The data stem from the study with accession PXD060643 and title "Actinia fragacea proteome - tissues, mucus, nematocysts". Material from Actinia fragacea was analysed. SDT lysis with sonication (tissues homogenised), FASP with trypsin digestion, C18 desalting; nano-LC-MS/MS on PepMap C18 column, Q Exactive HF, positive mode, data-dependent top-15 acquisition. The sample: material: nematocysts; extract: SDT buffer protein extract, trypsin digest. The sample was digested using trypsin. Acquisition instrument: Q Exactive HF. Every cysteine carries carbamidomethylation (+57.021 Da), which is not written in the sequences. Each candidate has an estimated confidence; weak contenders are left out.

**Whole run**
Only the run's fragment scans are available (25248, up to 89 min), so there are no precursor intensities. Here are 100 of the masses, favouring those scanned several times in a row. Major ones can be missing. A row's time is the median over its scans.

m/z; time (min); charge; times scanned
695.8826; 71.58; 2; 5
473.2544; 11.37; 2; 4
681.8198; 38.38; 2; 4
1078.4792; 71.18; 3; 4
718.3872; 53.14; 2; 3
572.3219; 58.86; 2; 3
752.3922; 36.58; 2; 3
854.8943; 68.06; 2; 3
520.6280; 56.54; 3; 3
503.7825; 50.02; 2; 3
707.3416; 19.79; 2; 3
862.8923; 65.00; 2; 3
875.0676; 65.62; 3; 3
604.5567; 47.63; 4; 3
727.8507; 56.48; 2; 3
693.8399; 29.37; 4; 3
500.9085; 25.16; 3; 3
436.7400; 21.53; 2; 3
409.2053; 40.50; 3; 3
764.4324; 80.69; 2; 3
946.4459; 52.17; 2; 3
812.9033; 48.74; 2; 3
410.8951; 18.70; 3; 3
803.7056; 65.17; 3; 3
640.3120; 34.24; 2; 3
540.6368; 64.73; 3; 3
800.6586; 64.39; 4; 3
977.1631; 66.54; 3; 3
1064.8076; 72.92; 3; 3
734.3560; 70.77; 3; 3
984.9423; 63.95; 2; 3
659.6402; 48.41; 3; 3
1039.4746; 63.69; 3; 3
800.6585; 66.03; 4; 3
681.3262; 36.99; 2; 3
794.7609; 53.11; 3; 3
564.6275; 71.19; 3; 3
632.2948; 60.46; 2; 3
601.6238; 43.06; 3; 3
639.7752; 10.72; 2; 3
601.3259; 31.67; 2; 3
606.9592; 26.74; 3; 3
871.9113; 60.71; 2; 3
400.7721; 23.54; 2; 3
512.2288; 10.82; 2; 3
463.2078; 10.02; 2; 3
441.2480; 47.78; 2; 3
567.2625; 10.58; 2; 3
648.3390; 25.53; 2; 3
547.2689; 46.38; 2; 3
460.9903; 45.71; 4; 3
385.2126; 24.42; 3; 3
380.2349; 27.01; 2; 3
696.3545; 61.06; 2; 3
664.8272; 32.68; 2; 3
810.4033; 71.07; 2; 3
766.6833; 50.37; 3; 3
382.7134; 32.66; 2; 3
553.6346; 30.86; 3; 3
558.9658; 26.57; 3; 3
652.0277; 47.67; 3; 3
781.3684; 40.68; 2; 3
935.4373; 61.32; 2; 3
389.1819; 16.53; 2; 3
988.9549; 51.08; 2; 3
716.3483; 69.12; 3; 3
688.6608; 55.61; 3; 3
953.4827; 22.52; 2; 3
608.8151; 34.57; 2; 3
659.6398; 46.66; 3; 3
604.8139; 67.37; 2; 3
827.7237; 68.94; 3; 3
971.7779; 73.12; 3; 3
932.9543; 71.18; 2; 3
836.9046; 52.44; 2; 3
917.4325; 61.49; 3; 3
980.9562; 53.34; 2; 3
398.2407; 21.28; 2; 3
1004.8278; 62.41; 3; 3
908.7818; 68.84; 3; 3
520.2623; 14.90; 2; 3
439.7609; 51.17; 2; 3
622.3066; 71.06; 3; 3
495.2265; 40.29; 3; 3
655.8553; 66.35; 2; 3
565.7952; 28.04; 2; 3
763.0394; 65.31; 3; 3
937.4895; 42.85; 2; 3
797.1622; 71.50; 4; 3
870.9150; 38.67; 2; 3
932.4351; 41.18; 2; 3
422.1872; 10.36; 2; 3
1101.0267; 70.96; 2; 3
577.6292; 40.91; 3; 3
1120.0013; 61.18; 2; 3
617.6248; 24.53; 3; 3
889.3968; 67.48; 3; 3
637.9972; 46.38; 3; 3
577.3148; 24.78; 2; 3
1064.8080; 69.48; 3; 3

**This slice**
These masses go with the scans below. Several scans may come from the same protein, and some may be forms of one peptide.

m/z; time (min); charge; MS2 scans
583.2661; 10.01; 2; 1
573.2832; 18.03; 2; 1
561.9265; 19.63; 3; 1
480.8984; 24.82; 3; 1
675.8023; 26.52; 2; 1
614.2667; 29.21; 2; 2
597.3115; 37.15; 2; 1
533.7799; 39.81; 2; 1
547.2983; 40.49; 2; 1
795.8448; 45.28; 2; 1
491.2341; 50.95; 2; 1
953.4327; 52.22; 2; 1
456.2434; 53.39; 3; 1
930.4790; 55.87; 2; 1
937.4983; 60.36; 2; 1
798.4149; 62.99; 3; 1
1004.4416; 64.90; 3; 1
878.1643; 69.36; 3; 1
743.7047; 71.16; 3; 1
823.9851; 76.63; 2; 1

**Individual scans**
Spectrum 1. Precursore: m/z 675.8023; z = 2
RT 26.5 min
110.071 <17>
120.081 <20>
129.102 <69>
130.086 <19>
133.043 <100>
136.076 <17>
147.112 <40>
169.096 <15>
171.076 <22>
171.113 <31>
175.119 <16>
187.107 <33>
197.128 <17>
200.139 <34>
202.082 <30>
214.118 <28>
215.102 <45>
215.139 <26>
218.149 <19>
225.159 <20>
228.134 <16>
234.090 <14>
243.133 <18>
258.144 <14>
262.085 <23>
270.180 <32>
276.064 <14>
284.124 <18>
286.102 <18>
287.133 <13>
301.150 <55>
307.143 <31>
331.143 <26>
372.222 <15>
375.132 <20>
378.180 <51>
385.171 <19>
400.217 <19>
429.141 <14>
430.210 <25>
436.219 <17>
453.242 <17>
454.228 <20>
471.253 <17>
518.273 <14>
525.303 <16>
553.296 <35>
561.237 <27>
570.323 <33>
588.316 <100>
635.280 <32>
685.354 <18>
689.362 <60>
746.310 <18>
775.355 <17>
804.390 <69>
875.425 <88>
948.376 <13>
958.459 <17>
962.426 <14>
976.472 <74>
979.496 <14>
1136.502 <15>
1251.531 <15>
Marked peaks: [(147.11, "y1 +K"), (218.15, "y2 +A"), (378.18, "y3 +C"), (588.32, "y5 +PL"), (689.36, "y6 +T"), (804.39, "y7 +D"), (875.43, "y8 +A"), (976.47, "y9 +T"), (1136.50, "y10 +C"), (1251.53, "y11 +D"), (215.10, "b2 +VD"), (375.13, "b3 +C"), (129.10, "y1-H2O"), (130.09, "y1-NH3"), (200.14, "y2-H2O"), (958.46, "y9-H2O"), (187.11, "a2"), (385.17, "ADTP internal"), (133.04, "immonium C(cam)")]
Putative peptide: VDCTADTPLCAK
Probability correct: 99%
Next best: -
Protein: Thioredoxin domain-containing protein 5-like (LOC116300722, A0A6P8IFN5, Actinia tenebrosa)

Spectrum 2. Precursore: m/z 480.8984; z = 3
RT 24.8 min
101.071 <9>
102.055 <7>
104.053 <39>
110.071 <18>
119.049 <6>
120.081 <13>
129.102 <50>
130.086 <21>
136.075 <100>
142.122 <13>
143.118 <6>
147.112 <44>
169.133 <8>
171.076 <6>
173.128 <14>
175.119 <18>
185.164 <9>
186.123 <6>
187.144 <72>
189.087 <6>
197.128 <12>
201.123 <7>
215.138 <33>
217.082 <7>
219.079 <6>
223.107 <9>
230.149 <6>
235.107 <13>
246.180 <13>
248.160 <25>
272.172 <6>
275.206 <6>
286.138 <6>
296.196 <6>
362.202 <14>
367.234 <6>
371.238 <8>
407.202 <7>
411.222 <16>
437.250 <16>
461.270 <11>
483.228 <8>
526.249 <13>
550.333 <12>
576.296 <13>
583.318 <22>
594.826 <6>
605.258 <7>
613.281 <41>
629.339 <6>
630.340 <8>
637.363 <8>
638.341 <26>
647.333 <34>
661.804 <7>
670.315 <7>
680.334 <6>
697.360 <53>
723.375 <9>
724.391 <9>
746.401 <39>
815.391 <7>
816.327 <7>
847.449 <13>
Marked peaks: [(147.11, "y1 +K"), (248.16, "y2 +T"), (411.22, "y3 +Y"), (526.25, "y4 +D"), (613.28, "y5 +S"), (670.32, "y11^2+"), (215.14, "b2 +TI"), (371.24, "b3 +R"), (186.12, "b3^2+"), (583.32, "b5 +PD"), (697.36, "b6 +N"), (129.10, "y1-H2O"), (130.09, "y1-NH3"), (230.15, "y2-H2O"), (605.26, "y10-NH3^2+"), (661.80, "y11-NH3^2+"), (197.13, "b2-H2O"), (680.33, "b6-NH3"), (187.14, "a2"), (219.08, "MS internal"), (483.23, "RPDN internal"), (104.05, "immonium M"), (136.08, "immonium Y")]
Putative peptide: TIRPDNMSDYTK
Probability correct: 99%
Next best: -
Protein: histone deacetylase (LOC116288839, A0A6P8HG31, Actinia tenebrosa)
Apparently also in the isolation window: YSRPPNSSLYVR/3 at m/z 480.25, with y1 175.12, b3 407.20, y3 437.25, y4 550.33, y5 637.36, y6 724.39

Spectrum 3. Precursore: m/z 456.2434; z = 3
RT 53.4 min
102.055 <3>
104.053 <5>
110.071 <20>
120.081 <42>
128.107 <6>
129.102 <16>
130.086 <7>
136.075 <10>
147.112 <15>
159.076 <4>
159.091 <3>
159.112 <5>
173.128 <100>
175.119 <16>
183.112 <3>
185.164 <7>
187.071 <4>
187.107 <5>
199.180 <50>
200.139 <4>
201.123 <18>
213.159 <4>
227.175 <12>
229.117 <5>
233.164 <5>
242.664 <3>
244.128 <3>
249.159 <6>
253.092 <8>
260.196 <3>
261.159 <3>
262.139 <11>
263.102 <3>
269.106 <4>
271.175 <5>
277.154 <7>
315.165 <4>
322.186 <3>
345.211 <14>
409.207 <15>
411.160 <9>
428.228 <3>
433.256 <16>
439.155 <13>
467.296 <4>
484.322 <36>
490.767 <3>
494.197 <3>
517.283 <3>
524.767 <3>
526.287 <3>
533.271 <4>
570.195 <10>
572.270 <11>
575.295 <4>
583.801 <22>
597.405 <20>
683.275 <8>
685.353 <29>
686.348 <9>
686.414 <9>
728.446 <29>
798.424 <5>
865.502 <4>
Marked peaks: [(175.12, "y1 +R"), (484.32, "y4 +PVL"), (242.66, "y4^2+"), (597.41, "y5 +L"), (728.45, "y6 +M"), (865.50, "y7 +H"), (433.26, "y7^2+"), (490.77, "y8^2+ +D"), (526.29, "y9^2+ +A"), (583.80, "y10^2+ +D"), (201.12, "b2 +SL"), (271.18, "y2-NH3"), (467.30, "y4-NH3"), (517.28, "y9-H2O^2+"), (183.11, "b2-H2O"), (173.13, "a2"), (159.08, "DA-CO internal"), (185.16, "VL-CO internal"), (187.07, "DA internal"), (213.16, "VL internal"), (229.12, "LD internal"), (253.09, "DH internal"), (269.11, "HM internal"), (439.16, "DADH internal"), (104.05, "immonium M"), (110.07, "immonium H")]
Putative peptide: SLDADHMLPVLR
Probability correct: 99%
Next best: -
Protein: Pyruvate dehydrogenase phosphatase regulatory subunit, mitochondrial-like (LOC116287124, A0A6P8H1U6, Actinia tenebrosa)

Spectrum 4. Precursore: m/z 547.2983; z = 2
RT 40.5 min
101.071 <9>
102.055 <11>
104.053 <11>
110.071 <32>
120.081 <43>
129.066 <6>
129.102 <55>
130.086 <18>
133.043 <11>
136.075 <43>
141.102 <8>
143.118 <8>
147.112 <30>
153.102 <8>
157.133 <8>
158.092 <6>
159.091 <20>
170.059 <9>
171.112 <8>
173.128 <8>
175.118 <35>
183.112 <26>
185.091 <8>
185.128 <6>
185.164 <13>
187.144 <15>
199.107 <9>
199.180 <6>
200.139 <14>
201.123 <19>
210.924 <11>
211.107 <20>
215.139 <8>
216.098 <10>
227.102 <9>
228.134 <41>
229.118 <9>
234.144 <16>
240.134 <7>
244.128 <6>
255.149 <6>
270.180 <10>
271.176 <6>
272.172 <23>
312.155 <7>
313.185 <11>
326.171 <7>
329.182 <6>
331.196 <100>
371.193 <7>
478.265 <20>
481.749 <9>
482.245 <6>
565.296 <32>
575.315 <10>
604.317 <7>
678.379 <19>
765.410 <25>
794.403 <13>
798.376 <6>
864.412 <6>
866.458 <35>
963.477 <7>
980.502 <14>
Marked peaks: [(147.11, "y1 +K"), (234.14, "y2 +S"), (331.20, "y3 +P"), (478.27, "y4 +F"), (565.30, "y5 +S"), (678.38, "y6 +I"), (765.41, "y7 +S"), (866.46, "y8 +T"), (980.50, "y9 +N"), (228.13, "b2 +LN"), (329.18, "b3 +T"), (129.10, "y1-H2O"), (130.09, "y1-NH3"), (313.19, "y3-H2O"), (963.48, "y9-NH3"), (481.75, "y9-H2O^2+"), (482.25, "y9-NH3^2+"), (211.11, "b2-NH3"), (312.16, "b3-NH3"), (200.14, "a2"), (173.13, "SI-CO internal"), (183.11, "SI-H2O internal"), (185.09, "PS internal"), (201.12, "SI internal"), (216.10, "NT internal"), (120.08, "immonium F")]
Putative peptide: LNTSISFPSK
Probability correct: 99%
Next best: -
Protein: NudC domain-containing protein 1 (LOC116296445, A0A6P8I5Q9, Actinia tenebrosa)

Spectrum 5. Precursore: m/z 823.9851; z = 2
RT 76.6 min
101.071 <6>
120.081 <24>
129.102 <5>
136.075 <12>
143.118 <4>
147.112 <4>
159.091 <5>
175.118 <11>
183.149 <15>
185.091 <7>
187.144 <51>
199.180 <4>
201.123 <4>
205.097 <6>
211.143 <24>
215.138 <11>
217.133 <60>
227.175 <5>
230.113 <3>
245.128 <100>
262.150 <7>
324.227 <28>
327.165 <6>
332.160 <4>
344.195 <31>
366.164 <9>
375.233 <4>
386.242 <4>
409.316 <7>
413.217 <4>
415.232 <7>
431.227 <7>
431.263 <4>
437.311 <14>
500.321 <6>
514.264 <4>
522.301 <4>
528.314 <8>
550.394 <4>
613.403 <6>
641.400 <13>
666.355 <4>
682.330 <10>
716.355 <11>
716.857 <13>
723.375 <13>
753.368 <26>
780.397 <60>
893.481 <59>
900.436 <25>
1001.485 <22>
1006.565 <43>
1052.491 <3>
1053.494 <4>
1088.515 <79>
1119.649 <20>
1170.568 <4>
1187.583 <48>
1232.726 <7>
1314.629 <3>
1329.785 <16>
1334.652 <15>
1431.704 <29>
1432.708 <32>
Marked peaks: [(175.12, "y1 +R"), (666.36, "y6"), (723.38, "y7 +G"), (780.40, "y8 +G"), (893.48, "y9 +L"), (1006.57, "y10 +I"), (1119.65, "y11 +L"), (1232.73, "y12 +L"), (1329.79, "y13 +P"), (205.10, "b2 +FG"), (415.23, "b4 +LP"), (528.31, "b5 +L"), (641.40, "b6 +L"), (500.32, "a5"), (613.40, "a6"), (324.23, "LPL internal"), (437.31, "LPLL internal"), (550.39, "PLLIL internal"), (120.08, "immonium F"), (136.08, "immonium Y")]
Putative peptide: FGLPLLILGGGGYTIR
Probability correct: 99%
Next best: -
Protein: histone deacetylase (LOC116288839, A0A6P8HG31, Actinia tenebrosa)
Apparently also in the isolation window: TIPFVSTFACFLSR/2 at m/z 823.43, with b2 215.14, y2 262.15, y3 375.23, y4 522.30, y5 682.33, y6 753.37, y7 900.44, y8 1001.49, y9 1088.52, y10 1187.58, y11 1334.65, y12 1431.70

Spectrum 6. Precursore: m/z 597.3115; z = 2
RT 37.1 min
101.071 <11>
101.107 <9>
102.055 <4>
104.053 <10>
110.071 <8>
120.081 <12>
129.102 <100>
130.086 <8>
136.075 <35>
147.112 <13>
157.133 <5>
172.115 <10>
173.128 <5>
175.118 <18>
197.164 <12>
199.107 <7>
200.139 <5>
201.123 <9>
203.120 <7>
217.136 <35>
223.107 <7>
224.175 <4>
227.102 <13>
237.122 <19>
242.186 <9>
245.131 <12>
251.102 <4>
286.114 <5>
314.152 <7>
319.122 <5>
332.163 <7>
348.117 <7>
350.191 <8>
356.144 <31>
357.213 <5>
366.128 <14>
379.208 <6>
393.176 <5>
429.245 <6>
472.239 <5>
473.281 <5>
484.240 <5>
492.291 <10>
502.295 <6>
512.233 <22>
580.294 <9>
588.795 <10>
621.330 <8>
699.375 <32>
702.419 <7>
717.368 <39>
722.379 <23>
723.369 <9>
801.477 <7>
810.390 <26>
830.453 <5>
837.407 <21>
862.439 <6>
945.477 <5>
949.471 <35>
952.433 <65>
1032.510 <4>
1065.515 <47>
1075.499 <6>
Marked peaks: [(175.12, "y1 +R"), (379.21, "y3 +FG"), (492.29, "y4 +L"), (621.33, "y5 +E"), (722.38, "y6 +T"), (837.41, "y7 +D"), (952.43, "y8 +D"), (1065.52, "y9 +L"), (242.19, "b2 +KL"), (357.21, "b3 +D"), (472.24, "b4 +D"), (224.18, "b2-H2O"), (101.11, "a1"), (588.80, "precursor-NH3^2+"), (102.06, "immonium E"), (120.08, "immonium F")]
Putative peptide: KLDDTELFGR
Probability correct: 99%
Next best: -
Protein: Serine/arginine-rich splicing factor 5-like (LOC116291321, A0A6P8HF34, Actinia tenebrosa)
Apparently also in the isolation window: YSDIPNTVMR/2 at m/z 598.29, with b2 251.10, b3 366.13, y6 717.37, y7 830.45, y8 945.48, y9 1032.51

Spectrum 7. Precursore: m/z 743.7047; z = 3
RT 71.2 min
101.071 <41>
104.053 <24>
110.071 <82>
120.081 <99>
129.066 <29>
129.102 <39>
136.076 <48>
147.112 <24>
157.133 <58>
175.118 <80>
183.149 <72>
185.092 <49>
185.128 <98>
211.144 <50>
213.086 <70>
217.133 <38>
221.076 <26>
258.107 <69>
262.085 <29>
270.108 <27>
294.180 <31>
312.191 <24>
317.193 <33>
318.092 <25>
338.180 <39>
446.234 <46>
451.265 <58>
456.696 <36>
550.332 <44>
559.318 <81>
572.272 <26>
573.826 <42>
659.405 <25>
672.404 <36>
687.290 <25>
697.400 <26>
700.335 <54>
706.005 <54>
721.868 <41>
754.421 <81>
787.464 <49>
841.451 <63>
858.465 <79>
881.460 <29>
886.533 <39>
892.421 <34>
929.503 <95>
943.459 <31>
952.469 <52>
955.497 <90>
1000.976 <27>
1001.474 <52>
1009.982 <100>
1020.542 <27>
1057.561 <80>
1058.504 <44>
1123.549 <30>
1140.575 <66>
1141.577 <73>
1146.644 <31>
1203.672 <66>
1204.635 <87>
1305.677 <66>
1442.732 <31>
Marked peaks: [(175.12, "y1 +R"), (317.19, "y3 +AA"), (446.23, "y4 +E"), (559.32, "y5 +L"), (672.40, "y6 +L"), (858.47, "y8 +DA"), (929.50, "y9 +A"), (1057.56, "y10 +Q"), (1204.64, "y11 +F"), (1305.68, "y12 +T"), (1442.73, "y13 +H"), (721.87, "y13^2+"), (952.47, "y18^2+"), (1009.98, "y19^2+ +D"), (1058.50, "y20^2+ +P"), (706.01, "y20^3+"), (211.14, "b2 +LP"), (943.46, "y18-H2O^2+"), (1000.98, "y19-H2O^2+"), (1001.47, "y19-NH3^2+"), (183.15, "a2"), (157.13, "AL-CO internal"), (185.09, "PD-CO internal"), (185.13, "AL internal"), (213.09, "PD internal"), (258.11, "ADA internal"), (270.11, "PDG internal"), (101.07, "immonium Q"), (104.05, "immonium M"), (110.07, "immonium H"), (120.08, "immonium F")]
Putative peptide: LPDGSSVMHTFQADALLEAAR
Probability correct: 99%
Next best: -
Protein: UBX domain-containing protein 4 (LOC116305074, A0A6P8IUZ8, Actinia tenebrosa)

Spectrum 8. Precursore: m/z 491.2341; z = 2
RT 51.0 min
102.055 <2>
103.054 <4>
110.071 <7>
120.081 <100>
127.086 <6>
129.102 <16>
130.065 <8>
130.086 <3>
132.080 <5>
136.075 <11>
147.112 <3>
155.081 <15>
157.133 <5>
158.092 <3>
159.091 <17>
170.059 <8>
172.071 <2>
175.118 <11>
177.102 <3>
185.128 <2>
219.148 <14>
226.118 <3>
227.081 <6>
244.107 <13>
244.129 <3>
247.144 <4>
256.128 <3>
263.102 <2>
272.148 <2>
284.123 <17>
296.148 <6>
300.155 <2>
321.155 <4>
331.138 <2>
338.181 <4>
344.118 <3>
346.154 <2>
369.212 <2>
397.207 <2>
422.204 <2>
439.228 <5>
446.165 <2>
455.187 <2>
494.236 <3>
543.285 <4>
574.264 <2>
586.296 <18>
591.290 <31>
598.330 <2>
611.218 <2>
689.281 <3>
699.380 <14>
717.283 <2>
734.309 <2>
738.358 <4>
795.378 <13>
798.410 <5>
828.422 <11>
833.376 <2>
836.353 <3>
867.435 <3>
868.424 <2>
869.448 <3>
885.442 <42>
Marked peaks: [(175.12, "y1 +R"), (494.24, "y4 +MTS"), (591.29, "y5 +P"), (296.15, "y5^2+"), (738.36, "y6 +F"), (795.38, "y7 +G"), (244.11, "b2 +WG"), (158.09, "y1-NH3"), (574.26, "y5-NH3"), (120.08, "immonium F"), (159.09, "immonium W")]
Putative peptide: WGFPMTSR
Probability correct: 99%
Next best: -
Protein: Beta-ureidopropionase (LOC116289666, A0A6P8HIQ9, Actinia tenebrosa)

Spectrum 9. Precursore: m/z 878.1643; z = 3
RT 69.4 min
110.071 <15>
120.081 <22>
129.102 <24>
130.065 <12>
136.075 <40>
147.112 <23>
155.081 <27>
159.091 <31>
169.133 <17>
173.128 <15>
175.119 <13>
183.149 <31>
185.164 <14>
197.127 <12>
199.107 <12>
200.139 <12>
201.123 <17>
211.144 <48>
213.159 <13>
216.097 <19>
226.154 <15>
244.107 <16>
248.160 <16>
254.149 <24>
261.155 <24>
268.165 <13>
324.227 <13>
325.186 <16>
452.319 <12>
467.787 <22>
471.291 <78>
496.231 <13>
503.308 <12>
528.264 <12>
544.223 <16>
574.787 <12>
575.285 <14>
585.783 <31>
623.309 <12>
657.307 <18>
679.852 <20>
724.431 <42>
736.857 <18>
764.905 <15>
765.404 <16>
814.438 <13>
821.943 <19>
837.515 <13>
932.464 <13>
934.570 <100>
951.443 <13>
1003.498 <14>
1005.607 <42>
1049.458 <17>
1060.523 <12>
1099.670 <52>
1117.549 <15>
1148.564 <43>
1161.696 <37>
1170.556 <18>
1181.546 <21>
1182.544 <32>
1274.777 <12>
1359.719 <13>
Marked peaks: [(147.11, "y1 +K"), (261.16, "y2 +N"), (471.29, "y4 +PL"), (724.43, "y7 +GPV"), (837.52, "y8 +L"), (934.57, "y9 +P"), (467.79, "y9^2+"), (1005.61, "y10 +A"), (503.31, "y10^2+"), (1161.70, "y12 +GV"), (1274.78, "y13 +L"), (155.08, "b2 +GP"), (254.15, "b3 +V"), (1148.56, "b11"), (574.79, "b11^2+"), (623.31, "b12^2+ +P"), (679.85, "b13^2+ +L"), (764.91, "b15^2+ +LG"), (814.44, "b16^2+ +V"), (129.10, "y1-H2O"), (226.15, "a3"), (169.13, "PV-CO internal"), (183.15, "PL-CO internal"), (197.13, "PV internal"), (211.14, "PL internal"), (216.10, "TN internal"), (268.17, "VAP internal"), (324.23, "PLL internal"), (325.19, "PLN internal"), (110.07, "immonium H"), (575.29, "b11^2+ iso1"), (765.40, "b15^2+ iso1")]
Putative peptide: GPVETNTAHLQPLLGVAPLGPVPLNK
Probability correct: 99%
Next best: -
Protein: CCR4-NOT transcription complex subunit 3 (LOC116302054, A0A6P8IJM8, Actinia tenebrosa)

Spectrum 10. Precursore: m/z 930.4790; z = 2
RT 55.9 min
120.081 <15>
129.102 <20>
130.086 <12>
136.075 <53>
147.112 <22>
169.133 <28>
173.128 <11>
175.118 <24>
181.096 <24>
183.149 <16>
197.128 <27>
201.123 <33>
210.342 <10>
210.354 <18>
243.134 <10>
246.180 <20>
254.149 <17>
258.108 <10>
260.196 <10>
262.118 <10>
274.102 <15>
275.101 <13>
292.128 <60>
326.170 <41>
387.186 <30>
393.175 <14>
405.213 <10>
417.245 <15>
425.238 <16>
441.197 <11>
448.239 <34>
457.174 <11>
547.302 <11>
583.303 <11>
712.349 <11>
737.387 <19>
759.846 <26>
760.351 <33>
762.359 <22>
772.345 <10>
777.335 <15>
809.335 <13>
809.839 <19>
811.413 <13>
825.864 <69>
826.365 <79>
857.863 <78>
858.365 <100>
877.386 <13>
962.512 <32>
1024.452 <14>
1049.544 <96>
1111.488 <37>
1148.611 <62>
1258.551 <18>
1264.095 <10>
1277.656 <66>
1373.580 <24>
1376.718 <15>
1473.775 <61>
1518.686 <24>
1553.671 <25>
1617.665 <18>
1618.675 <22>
Marked peaks: [(147.11, "y1 +K"), (246.18, "y2 +V"), (448.24, "y4 +SD"), (547.30, "y5 +V"), (962.51, "y9"), (1049.54, "y10 +S"), (1148.61, "y11 +V"), (1277.66, "y12 +E"), (1376.72, "y13 +V"), (1473.78, "y14 +P"), (737.39, "y14^2+"), (201.12, "b2 +LS"), (387.19, "b4 +AD"), (583.30, "b6 +PV"), (712.35, "b7 +E"), (811.41, "b8 +V"), (129.10, "y1-H2O"), (130.09, "y1-NH3"), (254.15, "b3-H2O"), (173.13, "a2"), (274.10, "SAD internal"), (326.17, "PVE internal"), (425.24, "PVEV internal"), (441.20, "DPVE internal")]
Putative peptide: LSADPVEVSSTNLVSDVK
Probability correct: 99%
Next best: -
Protein: NudC domain-containing protein 1 (LOC116296445, A0A6P8I5Q9, Actinia tenebrosa)

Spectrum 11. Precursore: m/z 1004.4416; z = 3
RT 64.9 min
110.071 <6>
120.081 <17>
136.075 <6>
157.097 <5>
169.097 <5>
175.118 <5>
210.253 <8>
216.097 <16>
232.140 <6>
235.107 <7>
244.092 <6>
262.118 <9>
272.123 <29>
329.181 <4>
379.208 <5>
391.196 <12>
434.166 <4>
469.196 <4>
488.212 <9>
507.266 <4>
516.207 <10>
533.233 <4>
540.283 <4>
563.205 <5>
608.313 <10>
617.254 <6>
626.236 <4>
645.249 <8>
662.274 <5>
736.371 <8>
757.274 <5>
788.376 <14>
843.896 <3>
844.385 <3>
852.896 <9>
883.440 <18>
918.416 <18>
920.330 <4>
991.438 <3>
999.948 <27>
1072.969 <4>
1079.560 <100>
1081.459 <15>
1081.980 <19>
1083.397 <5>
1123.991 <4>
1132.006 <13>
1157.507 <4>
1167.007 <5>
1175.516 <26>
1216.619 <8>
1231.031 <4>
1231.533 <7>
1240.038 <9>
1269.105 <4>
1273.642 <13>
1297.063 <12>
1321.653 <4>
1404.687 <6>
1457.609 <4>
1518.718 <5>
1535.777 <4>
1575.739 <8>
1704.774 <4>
Marked peaks: [(175.12, "y1 +R"), (232.14, "y2 +G"), (379.21, "y3 +F"), (507.27, "y4 +Q"), (608.31, "y5 +T"), (736.37, "y6 +Q"), (883.44, "y7 +F"), (1079.56, "y9 +PV"), (540.28, "y9^2+"), (1216.62, "y10 +H"), (1273.64, "y11 +G"), (1404.69, "y12 +M"), (1518.72, "y13 +N"), (1575.74, "y14 +G"), (788.38, "y14^2+"), (1704.77, "y15 +E"), (852.90, "y15^2+"), (918.42, "y16^2+ +M"), (999.95, "y17^2+ +Y"), (1132.01, "y19^2+ +TY"), (1175.52, "y20^2+ +S"), (1240.04, "y21^2+ +E"), (1297.06, "y22^2+ +N"), (157.10, "b2 +VG"), (272.12, "b3 +D"), (533.23, "b5 +FN"), (662.27, "b6 +E"), (843.90, "y15-H2O^2+"), (844.39, "y15-NH3^2+"), (991.44, "y17-NH3^2+"), (1072.97, "y18-NH3^2+"), (1167.01, "y20-NH3^2+"), (1231.03, "y21-H2O^2+"), (1231.53, "y21-NH3^2+"), (516.21, "b5-NH3"), (645.25, "b6-NH3"), (216.10, "NE-CO internal"), (244.09, "NE internal"), (262.12, "FN internal"), (434.17, "GDFN internal"), (110.07, "immonium H"), (120.08, "immonium F"), (136.08, "immonium Y")]
Putative peptide: VGDFNESTYYMEGNMGHPVFQTQFGR
Probability correct: 99%
Next best: -
Protein: Beta-ureidopropionase (LOC116289666, A0A6P8HIQ9, Actinia tenebrosa)

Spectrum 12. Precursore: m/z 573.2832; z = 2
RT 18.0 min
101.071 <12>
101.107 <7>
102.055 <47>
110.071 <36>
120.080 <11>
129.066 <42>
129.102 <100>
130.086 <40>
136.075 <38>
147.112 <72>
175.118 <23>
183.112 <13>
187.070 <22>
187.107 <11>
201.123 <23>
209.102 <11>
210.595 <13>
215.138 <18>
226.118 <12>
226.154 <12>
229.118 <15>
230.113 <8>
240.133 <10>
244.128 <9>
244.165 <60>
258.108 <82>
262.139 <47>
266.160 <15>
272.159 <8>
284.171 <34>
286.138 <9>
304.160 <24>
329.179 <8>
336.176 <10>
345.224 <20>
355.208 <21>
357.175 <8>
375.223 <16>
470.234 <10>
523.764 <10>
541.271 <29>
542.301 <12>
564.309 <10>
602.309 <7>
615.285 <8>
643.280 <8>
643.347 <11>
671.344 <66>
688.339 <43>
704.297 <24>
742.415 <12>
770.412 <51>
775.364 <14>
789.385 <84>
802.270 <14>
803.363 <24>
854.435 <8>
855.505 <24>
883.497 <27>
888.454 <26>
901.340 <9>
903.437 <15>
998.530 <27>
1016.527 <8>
Marked peaks: [(147.11, "y1 +K"), (284.17, "y2 +H"), (355.21, "y3 +A"), (470.23, "y4 +D"), (541.27, "y5 +A"), (688.34, "y6 +F"), (789.39, "y7 +T"), (888.45, "y8 +V"), (129.07, "b2 +AG"), (258.11, "b3 +E"), (357.18, "b4 +V"), (129.10, "y1-H2O"), (130.09, "y1-NH3"), (266.16, "y2-H2O"), (101.07, "a2"), (230.11, "a3"), (329.18, "a4"), (286.14, "GEV internal"), (101.11, "immonium K"), (102.06, "immonium E"), (110.07, "immonium H"), (120.08, "immonium F")]
Putative peptide: AGEVTFADAHK
Probability correct: 99%
Next best: -
Protein: Serine/arginine-rich splicing factor 5-like (LOC116291321, A0A6P8HF34, Actinia tenebrosa)

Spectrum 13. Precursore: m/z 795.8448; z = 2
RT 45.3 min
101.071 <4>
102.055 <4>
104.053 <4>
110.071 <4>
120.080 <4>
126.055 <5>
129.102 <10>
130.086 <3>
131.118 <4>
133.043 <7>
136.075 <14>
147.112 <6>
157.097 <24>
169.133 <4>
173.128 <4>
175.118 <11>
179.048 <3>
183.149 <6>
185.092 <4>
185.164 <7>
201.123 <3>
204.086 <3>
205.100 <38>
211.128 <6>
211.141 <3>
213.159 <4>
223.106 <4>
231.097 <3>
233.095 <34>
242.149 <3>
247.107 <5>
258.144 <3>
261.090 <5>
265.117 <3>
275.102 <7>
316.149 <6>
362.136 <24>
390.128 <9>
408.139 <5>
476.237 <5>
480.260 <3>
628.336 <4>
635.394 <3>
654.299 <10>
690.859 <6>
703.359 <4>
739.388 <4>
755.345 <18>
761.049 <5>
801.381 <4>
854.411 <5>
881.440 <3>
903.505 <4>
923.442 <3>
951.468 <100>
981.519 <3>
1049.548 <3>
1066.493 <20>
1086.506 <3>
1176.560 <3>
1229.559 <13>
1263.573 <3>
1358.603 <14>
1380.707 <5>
Marked peaks: [(175.12, "y1 +R"), (654.30, "y5"), (755.35, "y6 +T"), (854.41, "y7 +V"), (951.47, "y8 +P"), (476.24, "y8^2+"), (1066.49, "y9 +D"), (1229.56, "y10 +Y"), (1358.60, "y11 +E"), (233.10, "b2 +TM"), (362.14, "b3 +E"), (205.10, "a2"), (173.13, "VT-CO internal"), (201.12, "VT internal"), (258.14, "VTG internal"), (261.09, "ME internal"), (390.13, "EYD-H2O internal"), (408.14, "EYD internal"), (102.06, "immonium E"), (104.05, "immonium M"), (133.04, "immonium C(cam)"), (136.08, "immonium Y")]
Putative peptide: TMEYDPVTGCYVR
Probability correct: 90%
Next best: -
Protein: Trichohyalin-like isoform X1 (LOC116302387, A0A6P8IMB6, Actinia tenebrosa)

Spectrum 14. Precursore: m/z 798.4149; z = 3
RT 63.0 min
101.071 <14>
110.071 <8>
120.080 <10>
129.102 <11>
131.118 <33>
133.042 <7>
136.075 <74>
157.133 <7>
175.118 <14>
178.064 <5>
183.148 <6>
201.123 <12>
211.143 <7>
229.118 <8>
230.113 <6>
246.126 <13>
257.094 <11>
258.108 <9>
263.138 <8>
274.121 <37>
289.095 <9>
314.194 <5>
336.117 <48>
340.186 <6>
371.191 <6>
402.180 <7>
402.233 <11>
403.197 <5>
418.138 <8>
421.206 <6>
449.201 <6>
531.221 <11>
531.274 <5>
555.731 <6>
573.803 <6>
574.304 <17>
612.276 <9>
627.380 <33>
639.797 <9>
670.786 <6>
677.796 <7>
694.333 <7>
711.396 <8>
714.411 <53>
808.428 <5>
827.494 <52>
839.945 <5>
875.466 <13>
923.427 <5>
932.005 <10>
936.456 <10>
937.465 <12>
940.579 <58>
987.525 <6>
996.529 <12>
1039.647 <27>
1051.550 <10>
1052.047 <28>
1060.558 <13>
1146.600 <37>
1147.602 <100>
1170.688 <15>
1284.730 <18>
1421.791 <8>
Marked peaks: [(175.12, "y1 +R"), (627.38, "y5"), (314.19, "y5^2+"), (714.41, "y6 +S"), (827.49, "y7 +I"), (940.58, "y8 +I"), (1039.65, "y9 +V"), (1170.69, "y10 +M"), (1284.73, "y11 +N"), (1421.79, "y12 +H"), (711.40, "y12^2+"), (839.95, "y14^2+ +EQ"), (875.47, "y15^2+ +A"), (932.01, "y16^2+ +L"), (996.53, "y17^2+ +E"), (1060.56, "y18^2+ +Q"), (274.12, "b2 +LC"), (402.18, "b3 +Q"), (531.22, "b4 +E"), (612.28, "b10^2+"), (677.80, "b11^2+ +M"), (987.53, "y17-H2O^2+"), (1051.55, "y18-H2O^2+"), (1052.05, "y18-NH3^2+"), (246.13, "a2"), (183.15, "PI-CO internal"), (201.12, "IS internal"), (211.14, "PI internal"), (230.11, "QE-CO internal"), (258.11, "QE internal"), (289.10, "CQ internal"), (371.19, "QEL internal"), (418.14, "CQE internal"), (101.07, "immonium Q"), (110.07, "immonium H"), (133.04, "immonium C(cam)")]
Putative peptide: LCQELAEQHNMVIISPILER
Probability correct: 99%
Next best: -
Protein: Beta-ureidopropionase (LOC116289666, A0A6P8HIQ9, Actinia tenebrosa)

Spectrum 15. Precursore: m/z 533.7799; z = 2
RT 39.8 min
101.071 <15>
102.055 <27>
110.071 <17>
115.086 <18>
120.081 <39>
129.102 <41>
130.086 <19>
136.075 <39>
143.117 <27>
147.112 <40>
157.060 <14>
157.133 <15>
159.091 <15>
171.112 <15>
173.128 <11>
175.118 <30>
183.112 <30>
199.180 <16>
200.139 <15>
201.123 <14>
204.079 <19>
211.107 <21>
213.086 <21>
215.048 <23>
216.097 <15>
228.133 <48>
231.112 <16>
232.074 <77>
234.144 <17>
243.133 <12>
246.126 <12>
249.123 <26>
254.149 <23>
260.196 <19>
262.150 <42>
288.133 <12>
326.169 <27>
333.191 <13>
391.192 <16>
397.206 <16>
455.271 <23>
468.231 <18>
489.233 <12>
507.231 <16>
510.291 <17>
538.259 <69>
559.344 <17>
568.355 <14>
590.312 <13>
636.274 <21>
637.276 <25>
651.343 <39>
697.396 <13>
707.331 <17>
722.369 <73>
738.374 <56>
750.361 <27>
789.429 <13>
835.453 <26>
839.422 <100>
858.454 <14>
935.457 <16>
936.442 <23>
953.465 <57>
Marked peaks: [(175.12, "y1 +R"), (262.15, "y2 +S"), (391.19, "y3 +E"), (538.26, "y4 +F"), (651.34, "y5 +I"), (738.37, "y6 +S"), (839.42, "y7 +T"), (953.47, "y8 +N"), (228.13, "b2 +IN"), (935.46, "y8-H2O"), (936.44, "y8-NH3"), (468.23, "y8-H2O^2+"), (211.11, "b2-NH3"), (200.14, "a2"), (102.06, "immonium E"), (120.08, "immonium F")]
Putative peptide: INTSIFESR
Probability correct: 99%
Next best: -
Protein: Trichohyalin-like isoform X1 (LOC116302387, A0A6P8IMB6, Actinia tenebrosa)
Apparently also in the isolation window: RVAQLEAEIDIQSK/3 at m/z 533.96, with y1 147.11, y2 234.14, b4 455.27, b5 568.36, y5 590.31, b6 697.40

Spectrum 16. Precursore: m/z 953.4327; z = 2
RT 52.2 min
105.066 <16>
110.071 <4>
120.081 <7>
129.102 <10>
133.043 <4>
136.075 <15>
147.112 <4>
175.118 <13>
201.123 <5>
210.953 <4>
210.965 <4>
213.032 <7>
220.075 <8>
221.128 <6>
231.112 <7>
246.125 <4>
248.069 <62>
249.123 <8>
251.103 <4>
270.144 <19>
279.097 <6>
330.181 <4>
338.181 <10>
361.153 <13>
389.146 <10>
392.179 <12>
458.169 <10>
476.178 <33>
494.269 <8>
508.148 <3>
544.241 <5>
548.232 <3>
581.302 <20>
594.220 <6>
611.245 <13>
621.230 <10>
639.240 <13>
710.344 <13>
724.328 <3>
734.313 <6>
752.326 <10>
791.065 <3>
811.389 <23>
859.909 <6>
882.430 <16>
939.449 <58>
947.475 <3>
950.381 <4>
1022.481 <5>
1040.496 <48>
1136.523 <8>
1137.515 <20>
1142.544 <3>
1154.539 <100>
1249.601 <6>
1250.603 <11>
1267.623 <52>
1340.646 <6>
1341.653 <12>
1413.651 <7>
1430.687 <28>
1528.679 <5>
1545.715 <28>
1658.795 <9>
Marked peaks: [(175.12, "y1 +R"), (338.18, "y2 +Y"), (494.27, "y4 +GV"), (581.30, "y5 +S"), (710.34, "y6 +E"), (811.39, "y7 +T"), (882.43, "y8 +A"), (939.45, "y9 +G"), (1040.50, "y10 +T"), (1154.54, "y11 +N"), (1267.62, "y12 +L"), (1430.69, "y13 +Y"), (1545.72, "y14 +D"), (1658.80, "y15 +L"), (248.07, "b2 +SC"), (361.15, "b3 +L"), (476.18, "b4 +D"), (639.24, "b5 +Y"), (752.33, "b6 +L"), (1022.48, "y10-H2O"), (1136.52, "y11-H2O"), (1137.52, "y11-NH3"), (1249.60, "y12-H2O"), (1250.60, "y12-NH3"), (1413.65, "y13-NH3"), (1528.68, "y14-NH3"), (458.17, "b4-H2O"), (621.23, "b5-H2O"), (734.31, "b6-H2O"), (950.38, "b8-NH3"), (220.08, "a2"), (611.25, "a5"), (724.33, "a6"), (251.10, "DY-CO internal"), (279.10, "DY internal"), (389.15, "CLD internal"), (392.18, "LDY internal"), (133.04, "immonium C(cam)"), (136.08, "immonium Y")]
Putative peptide: SCLDYLNTGATESGVYR
Probability correct: 99%
Next best: -
Protein: Uncharacterized protein LOC116297044 isoform X2 (LOC116297044, A0A6P8I0H6, Actinia tenebrosa)

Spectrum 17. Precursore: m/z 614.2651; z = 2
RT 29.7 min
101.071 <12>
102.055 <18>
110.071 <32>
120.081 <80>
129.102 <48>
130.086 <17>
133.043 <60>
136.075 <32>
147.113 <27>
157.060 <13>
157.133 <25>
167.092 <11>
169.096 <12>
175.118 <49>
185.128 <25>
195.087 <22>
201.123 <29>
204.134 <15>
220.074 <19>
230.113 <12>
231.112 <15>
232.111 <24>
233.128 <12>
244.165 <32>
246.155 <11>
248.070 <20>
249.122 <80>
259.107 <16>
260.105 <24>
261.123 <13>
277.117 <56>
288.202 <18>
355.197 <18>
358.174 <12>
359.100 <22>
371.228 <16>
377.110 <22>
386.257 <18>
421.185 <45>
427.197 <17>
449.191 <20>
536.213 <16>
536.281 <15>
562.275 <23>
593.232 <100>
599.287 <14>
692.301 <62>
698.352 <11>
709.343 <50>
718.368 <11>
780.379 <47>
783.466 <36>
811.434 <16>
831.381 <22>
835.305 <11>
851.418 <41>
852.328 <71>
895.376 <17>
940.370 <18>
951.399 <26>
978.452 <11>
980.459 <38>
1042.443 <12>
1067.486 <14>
Marked peaks: [(147.11, "y1 +K"), (204.13, "y2 +G"), (421.19, "y4 +GC"), (593.23, "y6 +GD"), (852.33, "y8 +CV"), (951.40, "y9 +V"), (277.12, "b2 +EF"), (536.21, "b4 +VC"), (692.30, "b6 +VG"), (129.10, "y1-H2O"), (130.09, "y1-NH3"), (835.31, "y8-NH3"), (259.11, "b2-H2O"), (358.17, "b3-H2O"), (102.06, "a1"), (249.12, "a2"), (120.08, "immonium F"), (133.04, "immonium C(cam)")]
Putative peptide: EFVCVGDGCGK
Probability correct: 90%
Next best: -
Protein: NudC domain-containing protein 1 (LOC116296445, A0A6P8I5Q9, Actinia tenebrosa)

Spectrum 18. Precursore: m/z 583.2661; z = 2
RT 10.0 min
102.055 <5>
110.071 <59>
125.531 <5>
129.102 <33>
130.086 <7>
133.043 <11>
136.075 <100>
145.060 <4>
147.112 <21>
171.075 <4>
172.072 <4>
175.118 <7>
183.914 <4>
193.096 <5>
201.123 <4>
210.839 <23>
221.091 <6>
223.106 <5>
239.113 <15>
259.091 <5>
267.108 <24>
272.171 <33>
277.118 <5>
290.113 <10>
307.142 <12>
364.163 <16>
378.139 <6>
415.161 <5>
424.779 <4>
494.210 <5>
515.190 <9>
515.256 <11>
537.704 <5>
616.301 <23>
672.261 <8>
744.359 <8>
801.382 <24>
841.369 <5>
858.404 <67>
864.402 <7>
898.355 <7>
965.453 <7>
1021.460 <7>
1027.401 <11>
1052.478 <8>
Marked peaks: [(175.12, "y1 +R"), (272.17, "y2 +P"), (616.30, "y5 +SNE(me)"), (744.36, "y6 +Q"), (801.38, "y7 +G"), (858.40, "y8 +G"), (1021.46, "y9 +Y"), (145.06, "b2 +GS"), (841.37, "y8-NH3"), (290.11, "b3-H2O"), (193.10, "YG-CO internal"), (221.09, "YG internal"), (136.08, "immonium Y")]
Putative peptide: GSYGGQSNE(me)PR
Probability correct: 65%
Next best: -
Protein: UBX domain-containing protein 4 (LOC116305074, A0A6P8IUZ8, Actinia tenebrosa), if the peptide is right

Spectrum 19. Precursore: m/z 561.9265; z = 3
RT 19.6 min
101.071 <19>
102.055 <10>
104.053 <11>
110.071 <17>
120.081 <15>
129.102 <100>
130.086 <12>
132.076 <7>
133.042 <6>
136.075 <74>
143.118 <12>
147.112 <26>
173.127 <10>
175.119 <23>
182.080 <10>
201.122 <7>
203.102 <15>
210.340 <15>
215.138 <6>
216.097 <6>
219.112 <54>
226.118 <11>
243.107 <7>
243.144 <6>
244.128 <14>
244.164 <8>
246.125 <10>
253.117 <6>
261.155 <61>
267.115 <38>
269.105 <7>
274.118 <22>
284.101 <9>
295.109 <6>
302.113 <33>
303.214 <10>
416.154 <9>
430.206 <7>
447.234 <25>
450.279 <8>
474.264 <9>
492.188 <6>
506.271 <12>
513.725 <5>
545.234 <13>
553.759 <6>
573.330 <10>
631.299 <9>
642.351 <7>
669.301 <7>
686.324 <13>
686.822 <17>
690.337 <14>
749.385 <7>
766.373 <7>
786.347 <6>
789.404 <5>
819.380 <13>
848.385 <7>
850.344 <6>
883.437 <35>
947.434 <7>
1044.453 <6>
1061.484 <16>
Marked peaks: [(175.12, "y1 +R"), (303.21, "y2 +K"), (690.34, "y5 +EEE"), (819.38, "y6 +E"), (947.43, "y7 +Q"), (1061.48, "y8 +N"), (631.30, "y10^2+ +SL"), (295.11, "b2 +YM"), (1044.45, "y8-NH3"), (686.32, "y11-H2O^2+"), (686.82, "y11-NH3^2+"), (492.19, "b4-H2O"), (267.12, "a2"), (101.07, "immonium Q"), (102.06, "immonium E"), (104.05, "immonium M"), (136.08, "immonium Y")]
Putative peptide: YMQSLNQEEEEKR
Probability correct: 99%
Next best: -
Protein: Trichohyalin-like isoform X1 (LOC116302387, A0A6P8IMB6, Actinia tenebrosa)

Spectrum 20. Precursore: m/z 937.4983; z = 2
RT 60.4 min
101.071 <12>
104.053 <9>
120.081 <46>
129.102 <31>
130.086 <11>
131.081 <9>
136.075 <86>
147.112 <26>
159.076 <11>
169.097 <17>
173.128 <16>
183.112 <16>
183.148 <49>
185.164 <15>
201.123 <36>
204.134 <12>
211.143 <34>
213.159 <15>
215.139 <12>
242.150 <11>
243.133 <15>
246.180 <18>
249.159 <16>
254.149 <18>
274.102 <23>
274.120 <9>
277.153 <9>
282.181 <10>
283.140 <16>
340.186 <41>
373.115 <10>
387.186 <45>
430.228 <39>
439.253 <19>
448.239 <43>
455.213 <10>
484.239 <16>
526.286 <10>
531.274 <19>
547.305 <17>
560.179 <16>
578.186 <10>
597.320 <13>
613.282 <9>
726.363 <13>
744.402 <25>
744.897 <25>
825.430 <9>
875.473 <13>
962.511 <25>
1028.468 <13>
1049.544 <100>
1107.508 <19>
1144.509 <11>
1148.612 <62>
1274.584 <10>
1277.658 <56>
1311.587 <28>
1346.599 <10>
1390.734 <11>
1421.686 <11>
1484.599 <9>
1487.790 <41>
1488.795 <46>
Marked peaks: no assignments
Putative peptide: unassigned

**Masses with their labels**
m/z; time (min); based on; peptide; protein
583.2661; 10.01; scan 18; GSYGGQSNE(me)PR (uncertain); UBX domain-containing protein 4 (A0A6P8IUZ8), if the peptide is right
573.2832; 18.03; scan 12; AGEVTFADAHK; Serine/arginine-rich splicing factor 5-like (A0A6P8HF34)
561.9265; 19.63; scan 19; YMQSLNQEEEEKR; Trichohyalin-like isoform X1 (A0A6P8IMB6)
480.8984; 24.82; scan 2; TIRPDNMSDYTK; histone deacetylase (A0A6P8HG31)
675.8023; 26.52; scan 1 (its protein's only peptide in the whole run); VDCTADTPLCAK; Thioredoxin domain-containing protein 5-like (A0A6P8IFN5) (rests on one peptide)
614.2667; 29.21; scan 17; EFVCVGDGCGK; NudC domain-containing protein 1 (A0A6P8I5Q9)
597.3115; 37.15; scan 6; KLDDTELFGR; Serine/arginine-rich splicing factor 5-like (A0A6P8HF34)
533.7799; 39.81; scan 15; INTSIFESR; Trichohyalin-like isoform X1 (A0A6P8IMB6)
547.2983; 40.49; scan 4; LNTSISFPSK; NudC domain-containing protein 1 (A0A6P8I5Q9)
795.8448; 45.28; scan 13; TMEYDPVTGCYVR; Trichohyalin-like isoform X1 (A0A6P8IMB6)
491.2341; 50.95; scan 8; WGFPMTSR; Beta-ureidopropionase (A0A6P8HIQ9)
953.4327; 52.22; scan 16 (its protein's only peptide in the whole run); SCLDYLNTGATESGVYR; Uncharacterized protein LOC116297044 isoform X2 (A0A6P8I0H6) (rests on one peptide)
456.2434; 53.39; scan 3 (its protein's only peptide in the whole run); SLDADHMLPVLR; Pyruvate dehydrogenase phosphatase regulatory subunit, mitochondrial-like (A0A6P8H1U6) (rests on one peptide)
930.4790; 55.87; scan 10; LSADPVEVSSTNLVSDVK; NudC domain-containing protein 1 (A0A6P8I5Q9)
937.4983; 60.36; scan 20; unassigned; -
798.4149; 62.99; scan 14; LCQELAEQHNMVIISPILER; Beta-ureidopropionase (A0A6P8HIQ9)
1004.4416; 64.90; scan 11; VGDFNESTYYMEGNMGHPVFQTQFGR; Beta-ureidopropionase (A0A6P8HIQ9)
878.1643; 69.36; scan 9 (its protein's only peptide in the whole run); GPVETNTAHLQPLLGVAPLGPVPLNK; CCR4-NOT transcription complex subunit 3 (A0A6P8IJM8) (rests on one peptide)
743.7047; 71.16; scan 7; LPDGSSVMHTFQADALLEAAR; UBX domain-containing protein 4 (A0A6P8IUZ8)
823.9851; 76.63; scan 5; FGLPLLILGGGGYTIR; histone deacetylase (A0A6P8HG31)

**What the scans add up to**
- Scans 2 and 5: 2 peptides of histone deacetylase (LOC116288839, A0A6P8HG31, Actinia tenebrosa). These scans cover residues 90-101 and 303-318 of its 623 residues.
- Scans 4, 10 and 17: 3 peptides of NudC domain-containing protein 1 (LOC116296445, A0A6P8I5Q9, Actinia tenebrosa). These scans cover residues 22-39 and 114-134 of its 593 residues.
- Scans 6 and 12: 2 peptides of Serine/arginine-rich splicing factor 5-like (LOC116291321, A0A6P8HF34, Actinia tenebrosa). These scans cover residues 133-143 and 165-174 of its 324 residues.
- Scans 8, 11 and 14: 3 peptides of Beta-ureidopropionase (LOC116289666, A0A6P8HIQ9, Actinia tenebrosa). These scans cover residues 165-184, 217-242 and 369-376 of its 402 residues.
- Scans 13, 15 and 19: 3 peptides of Trichohyalin-like isoform X1 (LOC116302387, A0A6P8IMB6, Actinia tenebrosa). These scans cover residues 275-287, 1141-1149 and 2192-2204 of its 2645 residues.